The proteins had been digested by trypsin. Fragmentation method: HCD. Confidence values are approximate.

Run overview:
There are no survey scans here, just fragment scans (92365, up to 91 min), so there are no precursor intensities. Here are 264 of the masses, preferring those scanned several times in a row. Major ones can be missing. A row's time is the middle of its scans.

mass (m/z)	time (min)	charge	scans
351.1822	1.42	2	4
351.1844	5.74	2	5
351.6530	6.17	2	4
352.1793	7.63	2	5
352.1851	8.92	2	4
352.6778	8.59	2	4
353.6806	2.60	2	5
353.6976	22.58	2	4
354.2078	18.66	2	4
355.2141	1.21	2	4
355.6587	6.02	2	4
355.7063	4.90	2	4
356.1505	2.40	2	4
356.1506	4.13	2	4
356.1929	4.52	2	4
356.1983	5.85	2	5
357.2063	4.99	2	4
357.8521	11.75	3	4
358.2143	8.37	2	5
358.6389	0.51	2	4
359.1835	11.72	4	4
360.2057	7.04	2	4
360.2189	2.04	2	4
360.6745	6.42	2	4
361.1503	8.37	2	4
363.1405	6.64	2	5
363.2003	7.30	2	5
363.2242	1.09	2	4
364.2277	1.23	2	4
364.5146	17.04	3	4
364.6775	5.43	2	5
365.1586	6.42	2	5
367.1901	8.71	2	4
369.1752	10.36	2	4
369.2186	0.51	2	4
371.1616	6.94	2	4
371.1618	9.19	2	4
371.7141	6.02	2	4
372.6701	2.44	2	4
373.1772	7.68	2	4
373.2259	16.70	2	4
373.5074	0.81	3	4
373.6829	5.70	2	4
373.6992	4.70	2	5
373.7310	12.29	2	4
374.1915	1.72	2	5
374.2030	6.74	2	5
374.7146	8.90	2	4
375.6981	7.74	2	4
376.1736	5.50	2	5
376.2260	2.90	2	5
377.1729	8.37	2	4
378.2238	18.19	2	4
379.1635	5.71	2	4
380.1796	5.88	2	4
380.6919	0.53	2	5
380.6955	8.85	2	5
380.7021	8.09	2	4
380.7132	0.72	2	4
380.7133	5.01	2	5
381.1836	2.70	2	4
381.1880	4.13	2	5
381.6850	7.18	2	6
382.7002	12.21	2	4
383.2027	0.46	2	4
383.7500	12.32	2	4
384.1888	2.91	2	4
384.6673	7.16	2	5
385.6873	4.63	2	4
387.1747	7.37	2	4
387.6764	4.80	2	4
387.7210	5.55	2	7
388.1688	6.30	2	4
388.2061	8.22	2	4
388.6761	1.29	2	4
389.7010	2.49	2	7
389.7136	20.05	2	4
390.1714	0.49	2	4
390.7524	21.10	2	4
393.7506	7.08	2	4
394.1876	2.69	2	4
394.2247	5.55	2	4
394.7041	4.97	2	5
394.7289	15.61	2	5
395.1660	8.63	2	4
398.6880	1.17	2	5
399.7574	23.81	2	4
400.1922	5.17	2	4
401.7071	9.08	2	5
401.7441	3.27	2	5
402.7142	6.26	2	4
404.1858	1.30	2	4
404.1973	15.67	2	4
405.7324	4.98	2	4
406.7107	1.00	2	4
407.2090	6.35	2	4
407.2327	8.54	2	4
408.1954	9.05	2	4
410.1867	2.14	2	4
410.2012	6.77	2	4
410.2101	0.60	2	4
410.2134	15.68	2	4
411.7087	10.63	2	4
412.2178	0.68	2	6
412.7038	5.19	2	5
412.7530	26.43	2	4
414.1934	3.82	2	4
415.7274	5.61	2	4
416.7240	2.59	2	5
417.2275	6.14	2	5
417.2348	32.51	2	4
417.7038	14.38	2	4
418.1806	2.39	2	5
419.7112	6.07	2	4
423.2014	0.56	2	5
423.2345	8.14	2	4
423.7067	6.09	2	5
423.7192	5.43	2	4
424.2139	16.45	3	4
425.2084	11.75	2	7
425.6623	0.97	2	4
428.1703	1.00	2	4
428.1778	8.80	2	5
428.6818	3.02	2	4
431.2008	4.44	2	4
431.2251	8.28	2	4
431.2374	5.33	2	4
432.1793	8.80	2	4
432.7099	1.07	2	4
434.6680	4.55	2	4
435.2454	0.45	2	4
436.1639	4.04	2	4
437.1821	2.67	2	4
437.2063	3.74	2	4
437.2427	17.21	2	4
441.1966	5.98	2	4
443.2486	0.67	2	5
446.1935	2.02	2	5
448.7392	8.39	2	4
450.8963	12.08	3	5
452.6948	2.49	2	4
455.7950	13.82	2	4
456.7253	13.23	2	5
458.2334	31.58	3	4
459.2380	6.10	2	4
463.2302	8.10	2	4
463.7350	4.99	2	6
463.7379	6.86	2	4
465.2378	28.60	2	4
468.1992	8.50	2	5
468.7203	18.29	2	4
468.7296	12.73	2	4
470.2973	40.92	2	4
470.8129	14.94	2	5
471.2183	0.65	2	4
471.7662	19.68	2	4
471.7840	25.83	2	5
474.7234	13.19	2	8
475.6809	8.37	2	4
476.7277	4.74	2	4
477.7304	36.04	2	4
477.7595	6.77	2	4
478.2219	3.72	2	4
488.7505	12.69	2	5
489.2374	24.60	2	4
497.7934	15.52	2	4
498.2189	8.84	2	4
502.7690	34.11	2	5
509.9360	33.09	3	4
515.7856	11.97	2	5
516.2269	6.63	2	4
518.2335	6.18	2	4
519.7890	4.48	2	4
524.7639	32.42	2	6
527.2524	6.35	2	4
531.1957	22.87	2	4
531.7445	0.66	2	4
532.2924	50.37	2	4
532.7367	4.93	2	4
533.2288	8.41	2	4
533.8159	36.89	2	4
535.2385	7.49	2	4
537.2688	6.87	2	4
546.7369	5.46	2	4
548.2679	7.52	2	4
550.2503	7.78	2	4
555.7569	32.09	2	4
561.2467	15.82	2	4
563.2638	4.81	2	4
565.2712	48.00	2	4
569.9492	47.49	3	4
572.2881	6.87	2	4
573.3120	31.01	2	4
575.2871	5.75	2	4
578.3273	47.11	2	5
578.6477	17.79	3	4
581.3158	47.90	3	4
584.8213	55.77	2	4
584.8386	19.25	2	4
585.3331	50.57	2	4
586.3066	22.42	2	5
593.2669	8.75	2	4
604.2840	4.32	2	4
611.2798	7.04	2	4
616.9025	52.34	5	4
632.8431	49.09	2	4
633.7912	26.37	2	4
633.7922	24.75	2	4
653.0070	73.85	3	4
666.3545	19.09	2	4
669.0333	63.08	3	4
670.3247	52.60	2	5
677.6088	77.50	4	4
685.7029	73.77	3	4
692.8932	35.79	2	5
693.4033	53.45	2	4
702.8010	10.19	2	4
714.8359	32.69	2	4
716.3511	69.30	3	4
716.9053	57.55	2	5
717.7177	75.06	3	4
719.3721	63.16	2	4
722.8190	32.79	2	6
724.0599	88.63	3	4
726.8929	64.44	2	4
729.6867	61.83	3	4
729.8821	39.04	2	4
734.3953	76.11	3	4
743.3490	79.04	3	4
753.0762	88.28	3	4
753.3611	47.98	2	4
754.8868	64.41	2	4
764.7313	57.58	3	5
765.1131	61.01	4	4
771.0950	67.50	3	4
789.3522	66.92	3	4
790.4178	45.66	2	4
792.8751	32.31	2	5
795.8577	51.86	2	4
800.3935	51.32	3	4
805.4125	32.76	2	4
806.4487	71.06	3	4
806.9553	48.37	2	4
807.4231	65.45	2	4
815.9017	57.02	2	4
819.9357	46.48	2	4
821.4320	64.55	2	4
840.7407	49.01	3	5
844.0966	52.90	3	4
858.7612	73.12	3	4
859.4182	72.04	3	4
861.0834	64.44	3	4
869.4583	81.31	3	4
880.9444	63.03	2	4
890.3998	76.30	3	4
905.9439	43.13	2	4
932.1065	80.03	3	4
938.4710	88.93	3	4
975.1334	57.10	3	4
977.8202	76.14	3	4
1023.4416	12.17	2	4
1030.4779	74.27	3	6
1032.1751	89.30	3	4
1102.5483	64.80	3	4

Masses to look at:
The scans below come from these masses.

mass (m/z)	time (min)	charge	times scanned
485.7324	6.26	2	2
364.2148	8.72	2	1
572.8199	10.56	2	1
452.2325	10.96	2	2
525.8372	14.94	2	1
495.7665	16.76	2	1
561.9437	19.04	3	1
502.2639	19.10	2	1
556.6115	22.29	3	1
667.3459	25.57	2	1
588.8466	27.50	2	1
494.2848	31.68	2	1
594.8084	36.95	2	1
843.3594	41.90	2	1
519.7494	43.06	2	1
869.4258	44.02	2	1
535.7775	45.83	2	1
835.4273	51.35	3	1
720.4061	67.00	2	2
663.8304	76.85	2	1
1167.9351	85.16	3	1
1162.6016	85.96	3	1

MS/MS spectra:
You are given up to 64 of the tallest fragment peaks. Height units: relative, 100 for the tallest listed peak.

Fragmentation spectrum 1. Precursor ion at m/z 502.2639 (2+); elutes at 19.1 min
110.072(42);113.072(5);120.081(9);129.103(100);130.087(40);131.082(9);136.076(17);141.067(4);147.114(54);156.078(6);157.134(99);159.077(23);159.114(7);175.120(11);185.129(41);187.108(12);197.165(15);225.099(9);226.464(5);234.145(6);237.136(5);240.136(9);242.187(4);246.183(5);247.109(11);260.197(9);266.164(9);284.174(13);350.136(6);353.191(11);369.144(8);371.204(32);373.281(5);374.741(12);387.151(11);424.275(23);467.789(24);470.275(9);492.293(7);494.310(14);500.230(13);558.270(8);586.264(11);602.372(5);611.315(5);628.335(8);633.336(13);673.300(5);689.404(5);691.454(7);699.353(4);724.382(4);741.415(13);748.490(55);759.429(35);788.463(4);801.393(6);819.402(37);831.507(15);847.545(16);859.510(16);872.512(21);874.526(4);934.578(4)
Ions assigned: y1 +K = 147.114, y2 +S = 234.145, y3 +H = 371.204, y4 +V = 470.275, y7 +ADY = 819.402, b2 +AL = 185.129, y1-H2O = 129.103, y1-NH3 = 130.087, y3-H2O = 353.191, y7-H2O = 801.393, a2 = 157.134, int ADY = 350.136, imm(H) = 110.072, imm(Y) = 136.076
Best match: ALADYVHSK
Certainty: confident
Other possibilities: none

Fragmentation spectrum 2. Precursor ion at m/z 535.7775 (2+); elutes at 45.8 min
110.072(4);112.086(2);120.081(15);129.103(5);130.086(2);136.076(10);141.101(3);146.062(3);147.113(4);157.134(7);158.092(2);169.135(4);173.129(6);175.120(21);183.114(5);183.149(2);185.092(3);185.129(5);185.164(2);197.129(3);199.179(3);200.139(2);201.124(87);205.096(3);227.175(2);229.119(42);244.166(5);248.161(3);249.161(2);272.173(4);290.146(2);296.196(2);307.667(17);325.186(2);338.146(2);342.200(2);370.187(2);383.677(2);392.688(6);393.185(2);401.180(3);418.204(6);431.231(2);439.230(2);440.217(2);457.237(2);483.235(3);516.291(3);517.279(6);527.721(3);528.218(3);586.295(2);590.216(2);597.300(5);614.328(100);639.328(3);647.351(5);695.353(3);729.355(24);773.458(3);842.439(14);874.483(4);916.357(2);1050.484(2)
Ions assigned: y1 +R = 175.120, y2 +D = 290.146, y3 +Q = 418.204, y4 +V = 517.279, y5 +P = 614.328, y5²⁺ = 307.667, y6 +D = 729.355, y7 +L = 842.439, b2 +DL = 229.119, b3 +L = 342.200, y1-NH3 = 158.092, y3-NH3 = 401.180, y5-NH3 = 597.300, a2 = 201.124, int PV-CO = 169.135, int PV = 197.129, int LL-CO = 199.179, int LL = 227.175, int PVQ = 325.186, int DPVQ = 440.217, imm(R-NH3) = 112.086
Best match: DLLDPVQDR
Certainty: confident
Other possibilities: none

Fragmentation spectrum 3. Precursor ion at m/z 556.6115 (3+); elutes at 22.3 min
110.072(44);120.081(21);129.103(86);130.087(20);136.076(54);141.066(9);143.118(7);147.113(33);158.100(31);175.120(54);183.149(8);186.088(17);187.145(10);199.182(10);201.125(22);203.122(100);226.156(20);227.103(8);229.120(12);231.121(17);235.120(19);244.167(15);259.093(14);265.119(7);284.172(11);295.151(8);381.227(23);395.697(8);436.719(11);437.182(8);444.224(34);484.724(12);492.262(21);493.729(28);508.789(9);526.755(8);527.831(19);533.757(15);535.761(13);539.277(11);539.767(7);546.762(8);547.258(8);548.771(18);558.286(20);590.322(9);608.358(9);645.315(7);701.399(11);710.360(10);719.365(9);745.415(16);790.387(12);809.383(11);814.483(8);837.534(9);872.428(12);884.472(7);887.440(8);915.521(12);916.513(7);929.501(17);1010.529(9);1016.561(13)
Ions assigned: y1 +K = 147.113, y2 +H = 284.172, y3 +P = 381.227, y5 +VQ = 608.358, y6 +H = 745.415, y8 +GL = 915.521, y9 +T = 1016.561, y9²⁺ = 508.789, y10²⁺ +Y = 590.322, y12²⁺ +EE = 719.365, b2 +MV = 231.121, y1-H2O = 129.103, y1-NH3 = 130.087, y4-NH3 = 492.262, y12-H2O²⁺ = 710.360, a2 = 203.122, imm(H) = 110.072, imm(Y) = 136.076
Best match: MVEEYTGLHVQPHK
Certainty: confident
Other possibilities: none

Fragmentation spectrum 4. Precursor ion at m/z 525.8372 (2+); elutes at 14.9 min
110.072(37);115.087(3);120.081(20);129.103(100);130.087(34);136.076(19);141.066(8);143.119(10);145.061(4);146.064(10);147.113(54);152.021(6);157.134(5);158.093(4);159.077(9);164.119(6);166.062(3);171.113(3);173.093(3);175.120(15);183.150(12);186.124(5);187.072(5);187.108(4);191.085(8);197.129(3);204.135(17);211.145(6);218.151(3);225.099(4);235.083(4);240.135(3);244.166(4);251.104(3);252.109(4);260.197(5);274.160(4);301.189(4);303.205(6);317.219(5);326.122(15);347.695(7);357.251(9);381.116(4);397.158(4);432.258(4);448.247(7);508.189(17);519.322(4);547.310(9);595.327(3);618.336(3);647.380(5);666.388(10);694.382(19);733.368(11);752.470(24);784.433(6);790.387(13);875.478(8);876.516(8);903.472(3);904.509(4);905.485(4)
Ions assigned: y1 +K = 147.113, y2 +P = 244.166, y3 +G = 301.189, y8 = 752.470, b2 +AV = 171.113, y1-H2O = 129.103, y1-NH3 = 130.087, a2 = 143.119
Best match: AVKPVVVGGPK
Certainty: confident
Other possibilities: none

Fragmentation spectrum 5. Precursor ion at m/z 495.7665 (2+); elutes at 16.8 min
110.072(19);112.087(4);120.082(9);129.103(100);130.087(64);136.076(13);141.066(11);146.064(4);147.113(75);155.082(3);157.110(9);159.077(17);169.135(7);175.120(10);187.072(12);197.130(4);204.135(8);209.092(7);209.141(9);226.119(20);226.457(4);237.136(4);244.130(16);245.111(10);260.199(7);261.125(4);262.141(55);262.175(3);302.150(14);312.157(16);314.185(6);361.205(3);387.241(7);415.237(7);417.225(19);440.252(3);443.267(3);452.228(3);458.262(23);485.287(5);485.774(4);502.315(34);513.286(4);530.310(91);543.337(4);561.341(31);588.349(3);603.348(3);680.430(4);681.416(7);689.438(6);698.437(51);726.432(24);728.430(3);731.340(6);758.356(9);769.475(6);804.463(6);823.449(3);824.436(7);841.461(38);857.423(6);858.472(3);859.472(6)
Ions assigned: y1 +K = 147.113, y2 +L = 260.199, y5 +PGF = 561.341, y6 +K = 689.438, y7 +D = 804.463, b2 +GE = 187.072, b7 = 731.340, y1-H2O = 129.103, y1-NH3 = 130.087, a2 = 159.077, int PGF = 302.150, int PGFL = 415.237, imm(F) = 120.082
Best match: GEDKPGFLK
Certainty: confident
Other possibilities: none

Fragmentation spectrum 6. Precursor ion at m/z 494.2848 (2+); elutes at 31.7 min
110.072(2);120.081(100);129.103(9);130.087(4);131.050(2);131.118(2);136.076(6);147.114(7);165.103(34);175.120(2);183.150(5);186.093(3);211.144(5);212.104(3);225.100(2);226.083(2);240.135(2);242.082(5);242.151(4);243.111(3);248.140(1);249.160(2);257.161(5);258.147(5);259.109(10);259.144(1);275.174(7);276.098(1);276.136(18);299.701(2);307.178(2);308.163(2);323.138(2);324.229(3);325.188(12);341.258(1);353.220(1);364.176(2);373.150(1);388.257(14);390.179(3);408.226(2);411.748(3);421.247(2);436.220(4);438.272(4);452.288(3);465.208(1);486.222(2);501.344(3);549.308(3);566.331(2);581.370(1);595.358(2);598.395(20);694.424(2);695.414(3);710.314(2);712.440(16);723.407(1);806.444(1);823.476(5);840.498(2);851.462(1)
Ions assigned: y1 +K = 147.114, y2 +Q = 275.174, y3 +L = 388.257, y4 +I = 501.344, y5 +P = 598.395, y5²⁺ = 299.701, y6 +N = 712.440, y7 +Q = 840.498, b2 +FQ = 276.136, b3 +N = 390.179, y1-H2O = 129.103, y1-NH3 = 130.087, y2-H2O = 257.161, y2-NH3 = 258.147, y5-NH3 = 581.370, y6-NH3 = 695.414, y7-NH3 = 823.476, b2-NH3 = 259.109, b3-NH3 = 373.150, a2 = 248.140, int PI-CO = 183.150, int PI = 211.144, int NP = 212.104, int LQ = 242.151, int QN = 243.111, int PIL = 324.229, int NPI = 325.188, int NPIL = 438.272, int PILQ = 452.288, imm(F) = 120.081
Best match: FQNPILQK
Certainty: leaning
Other possibilities: FQNPLLQK (doubtful)
These differ only by I and L, which have the same mass.

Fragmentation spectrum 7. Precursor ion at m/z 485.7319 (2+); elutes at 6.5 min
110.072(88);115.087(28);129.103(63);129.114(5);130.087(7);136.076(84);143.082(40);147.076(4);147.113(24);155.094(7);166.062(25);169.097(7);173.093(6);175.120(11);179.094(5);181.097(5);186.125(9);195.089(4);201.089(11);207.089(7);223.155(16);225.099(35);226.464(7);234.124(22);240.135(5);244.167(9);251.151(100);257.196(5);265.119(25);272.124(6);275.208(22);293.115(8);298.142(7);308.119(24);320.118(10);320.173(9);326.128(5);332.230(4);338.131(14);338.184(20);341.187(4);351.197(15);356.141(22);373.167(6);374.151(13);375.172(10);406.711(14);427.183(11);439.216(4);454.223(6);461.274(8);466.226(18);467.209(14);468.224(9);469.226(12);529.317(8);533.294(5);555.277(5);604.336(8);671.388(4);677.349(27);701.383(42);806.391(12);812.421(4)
Ions assigned: y1 +K = 147.113, y2 +K = 275.208, y3 +G = 332.230, y4 +E = 461.274, y6 +TD = 677.349, y7 +E = 806.391, b2 +YE = 293.115, y1-H2O = 129.103, y1-NH3 = 130.087, y2-H2O = 257.196, a2 = 265.119, imm(Y) = 136.076
Best match: YETDEGKK via the M+1 peak
Certainty: fairly confident
Other possibilities: none

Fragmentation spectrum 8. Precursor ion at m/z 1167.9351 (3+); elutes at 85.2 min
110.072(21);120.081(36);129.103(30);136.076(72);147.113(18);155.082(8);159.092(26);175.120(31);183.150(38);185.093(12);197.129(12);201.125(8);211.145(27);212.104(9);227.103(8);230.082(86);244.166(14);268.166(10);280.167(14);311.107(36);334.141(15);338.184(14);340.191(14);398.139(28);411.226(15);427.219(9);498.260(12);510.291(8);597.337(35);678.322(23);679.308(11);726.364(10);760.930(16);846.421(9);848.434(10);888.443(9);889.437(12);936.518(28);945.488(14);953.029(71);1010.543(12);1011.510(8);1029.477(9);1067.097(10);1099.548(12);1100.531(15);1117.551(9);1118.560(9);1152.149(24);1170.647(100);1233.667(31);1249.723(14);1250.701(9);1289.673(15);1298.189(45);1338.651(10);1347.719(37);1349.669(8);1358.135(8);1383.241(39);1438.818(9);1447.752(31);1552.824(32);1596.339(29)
Ions assigned: y1 +R = 175.120, y5 = 597.337, y8 +PLE = 936.518, y11 +SII = 1249.723, y13²⁺ +RD = 760.930, y17²⁺ = 953.029, y18²⁺ +D = 1010.543, y19²⁺ +I = 1067.097, y21²⁺ +GL = 1152.149, y22²⁺ +Y = 1233.667, y23²⁺ +E = 1298.189, y24²⁺ +V = 1347.719, y25²⁺ +A = 1383.241, y26²⁺ +E = 1447.752, y28²⁺ +PI = 1552.824, y29²⁺ +S = 1596.339, b2 +YM(+15.99) = 311.107, b3 +S = 398.139, y7-H2O²⁺ = 411.226, y23-NH3²⁺ = 1289.673, b3-CH4SO = 334.141, int PI-CO = 183.150, int SP = 185.093, int PV = 197.129, int SI = 201.125, int PI = 211.145, int EP = 227.103, int SPIE = 427.219, int PIEAV = 510.291, imm(Y) = 136.076
Best match: YM(+15.99)SPIEAVEYGLIDGVIDRDSIIPLEPVPER
Certainty: confident
Other possibilities: none

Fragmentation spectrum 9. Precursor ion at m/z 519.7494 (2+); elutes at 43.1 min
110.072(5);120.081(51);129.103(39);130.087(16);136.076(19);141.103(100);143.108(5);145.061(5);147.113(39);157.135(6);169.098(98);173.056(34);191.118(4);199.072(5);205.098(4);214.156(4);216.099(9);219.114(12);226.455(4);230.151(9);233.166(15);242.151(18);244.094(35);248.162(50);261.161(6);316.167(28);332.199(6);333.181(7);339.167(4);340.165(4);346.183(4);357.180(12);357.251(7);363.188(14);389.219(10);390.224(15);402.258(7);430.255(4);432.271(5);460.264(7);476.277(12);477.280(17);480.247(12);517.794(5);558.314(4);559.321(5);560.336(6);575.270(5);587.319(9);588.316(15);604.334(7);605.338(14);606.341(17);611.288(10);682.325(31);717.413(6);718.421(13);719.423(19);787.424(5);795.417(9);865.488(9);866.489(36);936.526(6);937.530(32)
Ions assigned: y1 +K = 147.113, y3 +GE = 333.181, y4 +F = 480.247, y5 +M = 611.288, y6 +A = 682.325, y7 +I = 795.417, b2 +DG = 173.056, b3 +A = 244.094, b4 +I = 357.180, y1-H2O = 129.103, y1-NH3 = 130.087, b4-H2O = 339.167, a2 = 145.061, a3 = 216.099, int GAI = 242.151, imm(F) = 120.081
Best match: DGAIAMFGEK
Certainty: confident
Other possibilities: none

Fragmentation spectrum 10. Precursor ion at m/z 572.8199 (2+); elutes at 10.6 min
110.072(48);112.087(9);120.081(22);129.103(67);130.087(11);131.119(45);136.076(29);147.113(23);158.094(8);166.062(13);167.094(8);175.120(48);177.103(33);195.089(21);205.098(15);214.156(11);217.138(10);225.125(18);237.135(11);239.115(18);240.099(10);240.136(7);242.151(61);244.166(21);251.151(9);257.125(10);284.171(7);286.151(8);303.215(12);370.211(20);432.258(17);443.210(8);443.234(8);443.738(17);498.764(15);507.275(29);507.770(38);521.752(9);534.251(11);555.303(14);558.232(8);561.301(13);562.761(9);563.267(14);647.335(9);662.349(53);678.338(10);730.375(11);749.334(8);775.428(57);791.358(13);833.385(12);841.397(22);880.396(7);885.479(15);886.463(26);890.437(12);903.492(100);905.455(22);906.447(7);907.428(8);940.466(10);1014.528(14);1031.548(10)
Ions assigned: y1 +K = 147.113, y2 +R = 303.215, y3 +E = 432.258, y4 +E = 561.301, y5 +T = 662.349, y6 +L = 775.428, y7 +Q = 903.492, y8 +Q = 1031.548, b2 +IQ = 242.151, b3 +Q = 370.211, y1-H2O = 129.103, y1-NH3 = 130.087, y7-H2O = 885.479, y7-NH3 = 886.463, y7-NH3²⁺ = 443.738, y8-NH3 = 1014.528, y8-H2O²⁺ = 507.275, y8-NH3²⁺ = 507.770, b2-NH3 = 225.125, a2 = 214.156, int QQ = 257.125, int ER = 286.151, imm(R-NH3) = 112.087
Best match: IQQLTEERK
Certainty: confident
Other possibilities: none

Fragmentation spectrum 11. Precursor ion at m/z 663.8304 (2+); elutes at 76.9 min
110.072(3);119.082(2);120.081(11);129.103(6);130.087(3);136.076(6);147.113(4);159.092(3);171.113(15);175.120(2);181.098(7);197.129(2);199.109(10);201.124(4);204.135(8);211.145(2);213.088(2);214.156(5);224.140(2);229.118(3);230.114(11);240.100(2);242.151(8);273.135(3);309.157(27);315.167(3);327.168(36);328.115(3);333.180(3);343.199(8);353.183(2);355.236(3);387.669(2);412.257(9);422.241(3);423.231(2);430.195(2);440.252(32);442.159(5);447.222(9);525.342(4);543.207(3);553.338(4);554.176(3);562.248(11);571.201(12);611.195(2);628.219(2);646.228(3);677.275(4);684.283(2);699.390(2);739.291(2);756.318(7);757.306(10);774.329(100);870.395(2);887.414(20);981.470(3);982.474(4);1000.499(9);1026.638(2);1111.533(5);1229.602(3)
Ions assigned: y1 +K = 147.113, y2 +G = 204.135, y3 +E = 333.180, y4 +N = 447.222, y5 +D = 562.248, y6 +D = 677.275, y7 +P = 774.329, y7²⁺ = 387.669, y8 +I = 887.414, y9 +L = 1000.499, y11 +TQ = 1229.602, b2 +PT = 199.109, b3 +Q = 327.168, b4 +L = 440.252, b5 +I = 553.338, y1-H2O = 129.103, y1-NH3 = 130.087, y3-H2O = 315.167, y4-NH3 = 430.195, y7-H2O = 756.318, y7-NH3 = 757.306, y8-NH3 = 870.395, y10-NH3 = 1111.533, b2-H2O = 181.098, b3-H2O = 309.157, b4-H2O = 422.241, a2 = 171.113, a4 = 412.257, a5 = 525.342, int IP = 211.145, int PD = 213.088, int QL-CO = 214.156, int TQ = 230.114, int QL = 242.151, int PDD = 328.115, int TQL = 343.199, int QLI = 355.236, int PDDN = 442.159, int PDDNE = 571.201, int PDDNEG = 628.219
Best match: PTQLIPDDNEGK
Certainty: confident
Other possibilities: none

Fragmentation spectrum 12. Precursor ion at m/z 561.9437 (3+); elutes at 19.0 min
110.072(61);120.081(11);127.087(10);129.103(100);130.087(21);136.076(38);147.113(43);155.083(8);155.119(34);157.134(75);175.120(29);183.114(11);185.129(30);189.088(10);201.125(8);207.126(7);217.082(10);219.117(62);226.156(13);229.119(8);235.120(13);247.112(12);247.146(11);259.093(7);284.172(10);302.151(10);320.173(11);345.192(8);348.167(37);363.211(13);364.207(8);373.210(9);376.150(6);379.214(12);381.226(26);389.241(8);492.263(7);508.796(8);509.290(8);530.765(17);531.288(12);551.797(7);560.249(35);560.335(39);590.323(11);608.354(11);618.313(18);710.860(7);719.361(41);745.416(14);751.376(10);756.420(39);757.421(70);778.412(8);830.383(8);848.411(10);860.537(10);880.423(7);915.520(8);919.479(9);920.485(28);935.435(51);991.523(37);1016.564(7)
Relative to scan 3, this peptide measures about 16.00 Da heavier. The peaks in common include scan 3's y2, y3, y5, y6, y8, y9, y10²⁺ and y12²⁺. Moved by the same mass: that scan's b2 to 247.112.
Ions assigned: y1 +K = 147.113, y2 +H = 284.172, y3 +P = 381.226, y4 +Q = 509.290, y5 +V = 608.354, y6 +H = 745.416, y6²⁺ = 373.210, y8 +GL = 915.520, y9 +T = 1016.564, y10²⁺ +Y = 590.323, y12²⁺ +EE = 719.361, b2 +M(+15.99)V = 247.112, b3 +E = 376.150, y1-H2O = 129.103, y1-NH3 = 130.087, y4-NH3 = 492.263, b2-CH4SO = 183.114, a2 = 219.117, imm(H) = 110.072, imm(Y) = 136.076
Best match: M(+15.99)VEEYTGLHVQPHK
Certainty: confident
Other possibilities: none

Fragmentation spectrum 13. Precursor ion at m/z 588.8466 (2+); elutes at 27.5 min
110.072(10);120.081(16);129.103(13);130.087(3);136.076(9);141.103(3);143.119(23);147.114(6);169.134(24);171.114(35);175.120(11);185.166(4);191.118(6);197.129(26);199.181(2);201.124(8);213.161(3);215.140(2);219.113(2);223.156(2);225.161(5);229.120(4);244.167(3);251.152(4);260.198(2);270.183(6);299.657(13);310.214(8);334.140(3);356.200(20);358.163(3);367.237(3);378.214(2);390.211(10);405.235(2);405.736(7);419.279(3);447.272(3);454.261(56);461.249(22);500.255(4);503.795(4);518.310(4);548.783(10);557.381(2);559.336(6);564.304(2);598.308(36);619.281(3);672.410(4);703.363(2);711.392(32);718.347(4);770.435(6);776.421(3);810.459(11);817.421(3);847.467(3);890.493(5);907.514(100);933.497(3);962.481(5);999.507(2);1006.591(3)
Ions assigned: y1 +R = 175.120, y4 +GSA = 390.211, y5 +A = 461.249, y6 +H = 598.308, y6²⁺ = 299.657, y7 +L = 711.392, y7²⁺ = 356.200, y8 +V = 810.459, y8²⁺ = 405.736, y9 +P = 907.514, y9²⁺ = 454.261, y10 +V = 1006.591, y10²⁺ = 503.795, b2 +GL = 171.114, b3 +V = 270.183, b4 +P = 367.237, y9-NH3 = 890.493, a2 = 143.119, int VP-CO = 169.134, int LV-CO = 185.166, int VP = 197.129, int LV = 213.161, int LH-CO = 223.156, int LH = 251.152, int LVP = 310.214, int PVLH = 447.272, int PVLHA = 518.310, imm(H) = 110.072
Best match: GLVPVLHAGSAR
Certainty: confident
Other possibilities: none

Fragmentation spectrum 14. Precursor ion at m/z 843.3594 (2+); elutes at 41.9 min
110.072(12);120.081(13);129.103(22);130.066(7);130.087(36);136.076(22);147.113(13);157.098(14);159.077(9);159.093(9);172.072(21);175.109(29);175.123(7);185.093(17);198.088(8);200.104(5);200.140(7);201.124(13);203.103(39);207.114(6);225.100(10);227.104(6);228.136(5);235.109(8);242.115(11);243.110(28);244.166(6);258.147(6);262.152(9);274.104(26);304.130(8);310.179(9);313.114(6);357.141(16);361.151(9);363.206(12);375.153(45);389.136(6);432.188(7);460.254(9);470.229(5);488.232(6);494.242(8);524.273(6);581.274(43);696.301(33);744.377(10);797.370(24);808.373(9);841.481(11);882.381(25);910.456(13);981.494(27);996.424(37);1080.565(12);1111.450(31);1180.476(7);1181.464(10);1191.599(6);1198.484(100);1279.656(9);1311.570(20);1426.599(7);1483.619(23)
Ions assigned: y2 +SR = 262.152, y4 +MT = 494.242, y5 +S = 581.274, y6 +D = 696.301, y7 +W = 882.381, y8 +N = 996.424, y9 +D = 1111.450, y10 +S = 1198.484, y11 +I = 1311.570, y12 +D = 1426.599, y13 +G = 1483.619, b2 +TT = 203.103, b4 +GD = 375.153, y10-H2O = 1180.476, y10-NH3 = 1181.464, b2-H2O = 185.093, b3-H2O = 242.115, b4-H2O = 357.141, b5-H2O = 470.229, a2 = 175.109, int TG = 159.077, int IS = 201.124, int TGD = 274.104, imm(W) = 159.093
Best match: TTGDISDNWDSMTSR
Certainty: confident
Other possibilities: none
Probable co-eluting peptide: GNAYAQVAIGTDDVYK (2+), giving y1 = 147.113, b2 = 172.072, b3 = 243.110, y2 = 310.179, y4 = 524.273, y7 = 797.370, y8 = 910.456, y9 = 981.494, y10 = 1080.565, y12 = 1279.656

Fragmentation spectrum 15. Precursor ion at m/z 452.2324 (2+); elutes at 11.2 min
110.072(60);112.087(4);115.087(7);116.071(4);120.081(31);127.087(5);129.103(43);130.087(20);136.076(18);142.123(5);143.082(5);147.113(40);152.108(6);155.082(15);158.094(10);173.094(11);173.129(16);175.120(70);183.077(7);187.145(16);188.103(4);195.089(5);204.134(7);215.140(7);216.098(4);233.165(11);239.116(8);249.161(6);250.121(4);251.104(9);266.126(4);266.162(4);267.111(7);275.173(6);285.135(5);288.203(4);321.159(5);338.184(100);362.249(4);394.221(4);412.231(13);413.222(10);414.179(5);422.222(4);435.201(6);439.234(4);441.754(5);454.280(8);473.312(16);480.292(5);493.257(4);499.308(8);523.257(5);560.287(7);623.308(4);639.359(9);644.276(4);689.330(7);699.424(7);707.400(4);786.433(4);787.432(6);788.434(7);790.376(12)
Ions assigned: y1 +K = 147.113, y3 +HE = 413.222, y4 +F = 560.287, y5 +E = 689.330, y6 +T = 790.376, b2 +LT = 215.140, y1-H2O = 129.103, y1-NH3 = 130.087, a2 = 187.145, int EFH = 414.179, imm(H) = 110.072, imm(F) = 120.081
Best match: LTEFHEK
Certainty: fairly confident
Other possibilities: none

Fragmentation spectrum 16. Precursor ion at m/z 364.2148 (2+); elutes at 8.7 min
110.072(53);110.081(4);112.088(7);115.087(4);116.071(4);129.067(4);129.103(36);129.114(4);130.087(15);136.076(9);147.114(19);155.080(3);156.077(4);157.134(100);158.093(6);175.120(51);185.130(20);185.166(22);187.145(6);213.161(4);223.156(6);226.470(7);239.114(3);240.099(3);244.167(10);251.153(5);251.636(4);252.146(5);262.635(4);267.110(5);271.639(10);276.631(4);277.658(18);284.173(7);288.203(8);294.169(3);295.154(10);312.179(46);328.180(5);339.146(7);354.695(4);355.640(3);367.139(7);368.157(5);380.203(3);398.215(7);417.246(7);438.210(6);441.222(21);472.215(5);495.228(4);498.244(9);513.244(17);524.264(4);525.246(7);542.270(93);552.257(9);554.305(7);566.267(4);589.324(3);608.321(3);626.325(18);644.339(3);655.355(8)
Ions assigned: no ion series assigned
Best match: no reliable match

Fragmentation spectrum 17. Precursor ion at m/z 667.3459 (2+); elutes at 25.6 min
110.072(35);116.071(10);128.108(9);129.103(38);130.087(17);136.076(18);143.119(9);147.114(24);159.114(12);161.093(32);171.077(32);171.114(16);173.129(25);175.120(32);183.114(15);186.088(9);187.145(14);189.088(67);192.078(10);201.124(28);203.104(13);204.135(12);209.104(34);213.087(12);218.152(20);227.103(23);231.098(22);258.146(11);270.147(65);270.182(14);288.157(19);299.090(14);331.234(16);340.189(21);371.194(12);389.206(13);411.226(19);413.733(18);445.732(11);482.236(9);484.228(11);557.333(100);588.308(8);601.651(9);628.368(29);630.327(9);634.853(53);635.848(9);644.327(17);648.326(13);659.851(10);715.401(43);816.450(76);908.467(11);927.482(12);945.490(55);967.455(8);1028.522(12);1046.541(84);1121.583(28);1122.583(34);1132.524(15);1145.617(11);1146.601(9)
Ions assigned: y1 +K = 147.114, y2 +A = 218.152, y3 +L = 331.234, y5 +PE = 557.333, y6 +A = 628.368, y7 +S = 715.401, y8 +T = 816.450, y9 +E = 945.490, y10 +T = 1046.541, y11 +V = 1145.617, b2 +TS = 189.088, b3 +V = 288.157, b4 +T = 389.206, y1-H2O = 129.103, y1-NH3 = 130.087, y2-NH3 = 201.124, y9-H2O = 927.482, y10-H2O = 1028.522, b2-H2O = 171.077, b3-H2O = 270.147, b4-H2O = 371.194, a2 = 161.093, int TE-CO = 203.104, int TE-H2O = 213.087, int PE = 227.103, int TE = 231.098, int PEL = 340.189, int APEL = 411.226
Best match: TSVTETSAPELAK
Certainty: confident
Other possibilities: none

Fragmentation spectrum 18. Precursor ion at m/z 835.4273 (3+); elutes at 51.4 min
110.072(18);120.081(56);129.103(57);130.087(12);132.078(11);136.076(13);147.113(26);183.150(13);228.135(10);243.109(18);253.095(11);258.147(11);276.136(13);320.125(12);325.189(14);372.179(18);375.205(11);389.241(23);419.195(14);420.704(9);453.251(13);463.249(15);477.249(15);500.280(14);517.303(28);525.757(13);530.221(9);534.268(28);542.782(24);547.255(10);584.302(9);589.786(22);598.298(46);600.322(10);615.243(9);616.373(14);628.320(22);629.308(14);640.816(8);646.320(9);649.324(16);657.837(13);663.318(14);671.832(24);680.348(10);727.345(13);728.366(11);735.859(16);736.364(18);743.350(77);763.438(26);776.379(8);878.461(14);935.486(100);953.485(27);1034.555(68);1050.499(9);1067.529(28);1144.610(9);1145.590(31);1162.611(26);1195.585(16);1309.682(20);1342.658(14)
Ions assigned: y1 +K = 147.113, y3 +LE = 389.241, y4 +Q = 517.303, y5 +V = 616.373, y6 +F = 763.438, y7 +D = 878.461, y8 +G = 935.486, y9 +V = 1034.555, y10 +Q = 1162.611, y11 +F = 1309.682, b5 = 628.320, b6 +D = 743.350, b6²⁺ = 372.179, b7²⁺ +P = 420.704, b8 +L = 953.485, b8²⁺ = 477.249, b9 +N = 1067.529, b9²⁺ = 534.268, b10 +Q = 1195.585, b10²⁺ = 598.298, b11 +F = 1342.658, b11²⁺ = 671.832, b12²⁺ +Q = 735.859, y1-H2O = 129.103, y1-NH3 = 130.087, y2-H2O = 258.147, y10-H2O = 1144.610, y10-NH3 = 1145.590, b9-NH3 = 1050.499, b9-NH3²⁺ = 525.757, b10-NH3²⁺ = 589.786, b11-NH3²⁺ = 663.318, b12-NH3²⁺ = 727.345, int LN = 228.135, int NQ = 243.109, int HD = 253.095, int QF = 276.136, int GDF = 320.125, int PLN = 325.189, int FQV = 375.205, int VGDF = 419.195, imm(H) = 110.072, imm(F) = 120.081, imm(Y) = 136.076, b12²⁺ M+1 = 736.364
Best match: KYQAHDPLNQFQVGDFVQLEK
Certainty: confident
Other possibilities: none

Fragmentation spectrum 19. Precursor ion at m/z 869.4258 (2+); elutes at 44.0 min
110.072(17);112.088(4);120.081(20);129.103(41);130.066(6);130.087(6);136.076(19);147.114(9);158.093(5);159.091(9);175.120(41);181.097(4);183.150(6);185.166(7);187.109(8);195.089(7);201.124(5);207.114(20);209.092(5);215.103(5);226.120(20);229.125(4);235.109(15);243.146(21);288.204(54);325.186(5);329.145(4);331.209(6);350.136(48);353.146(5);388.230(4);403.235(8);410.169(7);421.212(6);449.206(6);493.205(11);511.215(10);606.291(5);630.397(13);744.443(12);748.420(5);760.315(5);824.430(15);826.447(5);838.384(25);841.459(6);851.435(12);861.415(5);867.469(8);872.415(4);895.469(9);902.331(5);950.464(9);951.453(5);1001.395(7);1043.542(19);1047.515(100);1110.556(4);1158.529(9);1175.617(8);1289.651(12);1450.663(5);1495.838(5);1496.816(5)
Ions assigned: y1 +R = 175.120, y2 +I = 288.204, y3 +D = 403.235, y8 = 950.464, y9 +P = 1047.515, y10 +K = 1175.617, y11 +N = 1289.651, b2 +SF = 235.109, b3 +D = 350.136, b4 +V = 449.206, b13 = 1450.663, y1-NH3 = 158.093, a2 = 207.114, a4 = 421.212, int DV-CO = 187.109, int DV = 215.103, int NK = 243.146, int DVN = 329.145, imm(R-NH3) = 112.088, imm(F) = 120.081
Best match: SFDVNKPGFEVDDIR
Certainty: confident
Other possibilities: none

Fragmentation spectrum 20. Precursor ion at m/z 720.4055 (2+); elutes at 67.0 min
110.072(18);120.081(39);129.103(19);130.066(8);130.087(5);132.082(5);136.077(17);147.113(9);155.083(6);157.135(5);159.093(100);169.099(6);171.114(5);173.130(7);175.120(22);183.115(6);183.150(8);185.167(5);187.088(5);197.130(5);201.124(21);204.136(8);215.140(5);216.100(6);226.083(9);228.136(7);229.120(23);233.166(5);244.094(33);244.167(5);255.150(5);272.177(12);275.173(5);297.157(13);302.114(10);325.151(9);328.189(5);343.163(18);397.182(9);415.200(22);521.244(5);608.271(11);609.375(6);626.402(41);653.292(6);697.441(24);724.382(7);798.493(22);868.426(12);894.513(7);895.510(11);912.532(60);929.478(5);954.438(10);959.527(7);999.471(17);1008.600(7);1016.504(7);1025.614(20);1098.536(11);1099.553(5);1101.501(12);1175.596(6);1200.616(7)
Ions assigned: y1 +R = 175.120, y5 = 626.402, y6 +A = 697.441, y7 +T = 798.493, y8 +N = 912.532, y9 +L = 1025.614, b2 +LD = 229.120, b3 +W = 415.200, y5-NH3 = 609.375, y8-H2O = 894.513, y8-NH3 = 895.510, a2 = 201.124, int AP = 169.099, int NT = 216.100, int LN = 228.136, int DW = 302.114, imm(W) = 159.093
Best match: LDWLNTAPLQLR
Certainty: confident
Other possibilities: none

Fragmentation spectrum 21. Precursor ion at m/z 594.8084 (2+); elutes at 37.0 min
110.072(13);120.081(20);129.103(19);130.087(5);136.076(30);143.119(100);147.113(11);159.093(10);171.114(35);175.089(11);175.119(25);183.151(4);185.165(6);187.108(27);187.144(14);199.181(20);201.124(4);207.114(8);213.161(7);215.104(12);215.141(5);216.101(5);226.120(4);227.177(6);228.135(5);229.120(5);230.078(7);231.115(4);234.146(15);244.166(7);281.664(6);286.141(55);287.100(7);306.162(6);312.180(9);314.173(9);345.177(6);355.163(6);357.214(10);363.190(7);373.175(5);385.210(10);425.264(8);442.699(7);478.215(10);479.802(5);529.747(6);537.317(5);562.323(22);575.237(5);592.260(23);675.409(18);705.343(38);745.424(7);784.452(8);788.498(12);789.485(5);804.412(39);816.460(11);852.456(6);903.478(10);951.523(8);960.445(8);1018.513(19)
Ions assigned: y1 +K = 147.113, y2 +S = 234.146, y3 +E = 363.190, y4 +D = 478.215, y5 +N = 592.260, y6 +L = 705.343, y7 +V = 804.412, y8 +V = 903.478, y9 +D = 1018.513, b2 +GI = 171.114, b3 +D = 286.141, b4 +V = 385.210, y1-H2O = 129.103, y1-NH3 = 130.087, y3-H2O = 345.177, y5-NH3 = 575.237, a2 = 143.119, a4 = 357.214, int VL-CO = 185.165, int DV-CO = 187.108, int ID-CO = 201.124, int VL = 213.161, int DV = 215.104, int LN = 228.135, int ID = 229.120, int ND = 230.078, int DVV = 314.173
Best match: GIDVVLNDESK
Certainty: confident
Other possibilities: none

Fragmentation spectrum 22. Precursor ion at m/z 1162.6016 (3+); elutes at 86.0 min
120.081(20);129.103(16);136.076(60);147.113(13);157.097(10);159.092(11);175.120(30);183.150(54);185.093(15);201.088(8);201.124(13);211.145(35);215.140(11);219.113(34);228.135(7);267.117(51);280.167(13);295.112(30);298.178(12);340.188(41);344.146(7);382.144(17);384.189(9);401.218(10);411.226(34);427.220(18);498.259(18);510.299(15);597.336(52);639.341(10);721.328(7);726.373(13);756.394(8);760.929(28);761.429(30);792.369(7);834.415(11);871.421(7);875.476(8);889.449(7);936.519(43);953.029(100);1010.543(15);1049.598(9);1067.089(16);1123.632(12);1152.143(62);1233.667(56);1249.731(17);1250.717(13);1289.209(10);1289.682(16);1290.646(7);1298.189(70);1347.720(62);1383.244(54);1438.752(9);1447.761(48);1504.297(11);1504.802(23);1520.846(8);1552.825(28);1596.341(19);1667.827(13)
Compared with scan 8, the neutral mass is about 16.00 Da lighter. The peaks in common include that scan's y21²⁺, y22²⁺, y23²⁺, y24²⁺, y25²⁺, y26²⁺, y28²⁺ and y29²⁺. Shifted by that mass: that scan's b2 to 295.112, b3 to 382.144.
Ions assigned: y1 +R = 175.120, y3 +PE = 401.218, y5 +PV = 597.336, y6 +E = 726.373, y8 +PL = 936.519, y9 +I = 1049.598, y11 +SI = 1249.731, y13 +RD = 1520.846, y13²⁺ = 760.929, y17²⁺ = 953.029, y18²⁺ +D = 1010.543, y19²⁺ +I = 1067.089, y20²⁺ +L = 1123.632, y21²⁺ +G = 1152.143, y22²⁺ +Y = 1233.667, y23²⁺ +E = 1298.189, y24²⁺ +V = 1347.720, y25²⁺ +A = 1383.244, y26²⁺ +E = 1447.761, y27²⁺ +I = 1504.297, y28²⁺ +P = 1552.825, y29²⁺ +S = 1596.341, b2 +YM = 295.112, b3 +S = 382.144, b6 +PIE = 721.328, b7 +A = 792.369, y3-NH3 = 384.189, y7-H2O²⁺ = 411.226, y23-NH3²⁺ = 1289.682, y26-H2O²⁺ = 1438.752, a2 = 267.117, int GV-CO = 129.103, int GV = 157.097, int PI-CO = 183.150, int SP = 185.093, int EA = 201.088, int SI = 201.124, int PI = 211.145, int SPI-H2O = 280.167, int SPI = 298.178, int PIE = 340.188, int SPIE = 427.220, int PIEAVE = 639.341, imm(Y) = 136.076, y13²⁺ M+1 = 761.429, y27²⁺ M+1 = 1504.802
Best match: YMSPIEAVEYGLIDGVIDRDSIIPLEPVPER
Certainty: confident
Other possibilities: none

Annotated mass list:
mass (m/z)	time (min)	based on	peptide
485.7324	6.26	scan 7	YETDEGKK via the M+1 peak
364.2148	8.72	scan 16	no label
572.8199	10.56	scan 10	IQQLTEERK
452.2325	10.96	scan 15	LTEFHEK
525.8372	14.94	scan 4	AVKPVVVGGPK
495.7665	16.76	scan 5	GEDKPGFLK
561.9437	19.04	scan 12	M(+15.99)VEEYTGLHVQPHK
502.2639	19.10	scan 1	ALADYVHSK
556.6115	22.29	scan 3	MVEEYTGLHVQPHK
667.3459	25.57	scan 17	TSVTETSAPELAK
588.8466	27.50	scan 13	GLVPVLHAGSAR
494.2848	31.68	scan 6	FQNPILQK (I or L uncertain)
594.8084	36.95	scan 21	GIDVVLNDESK
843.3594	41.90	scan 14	TTGDISDNWDSMTSR
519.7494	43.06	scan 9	DGAIAMFGEK
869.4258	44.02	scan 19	SFDVNKPGFEVDDIR
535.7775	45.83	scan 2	DLLDPVQDR
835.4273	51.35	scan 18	KYQAHDPLNQFQVGDFVQLEK
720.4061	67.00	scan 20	LDWLNTAPLQLR
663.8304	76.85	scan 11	PTQLIPDDNEGK
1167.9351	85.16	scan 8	YM(+15.99)SPIEAVEYGLIDGVIDRDSIIPLEPVPER
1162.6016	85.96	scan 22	YMSPIEAVEYGLIDGVIDRDSIIPLEPVPER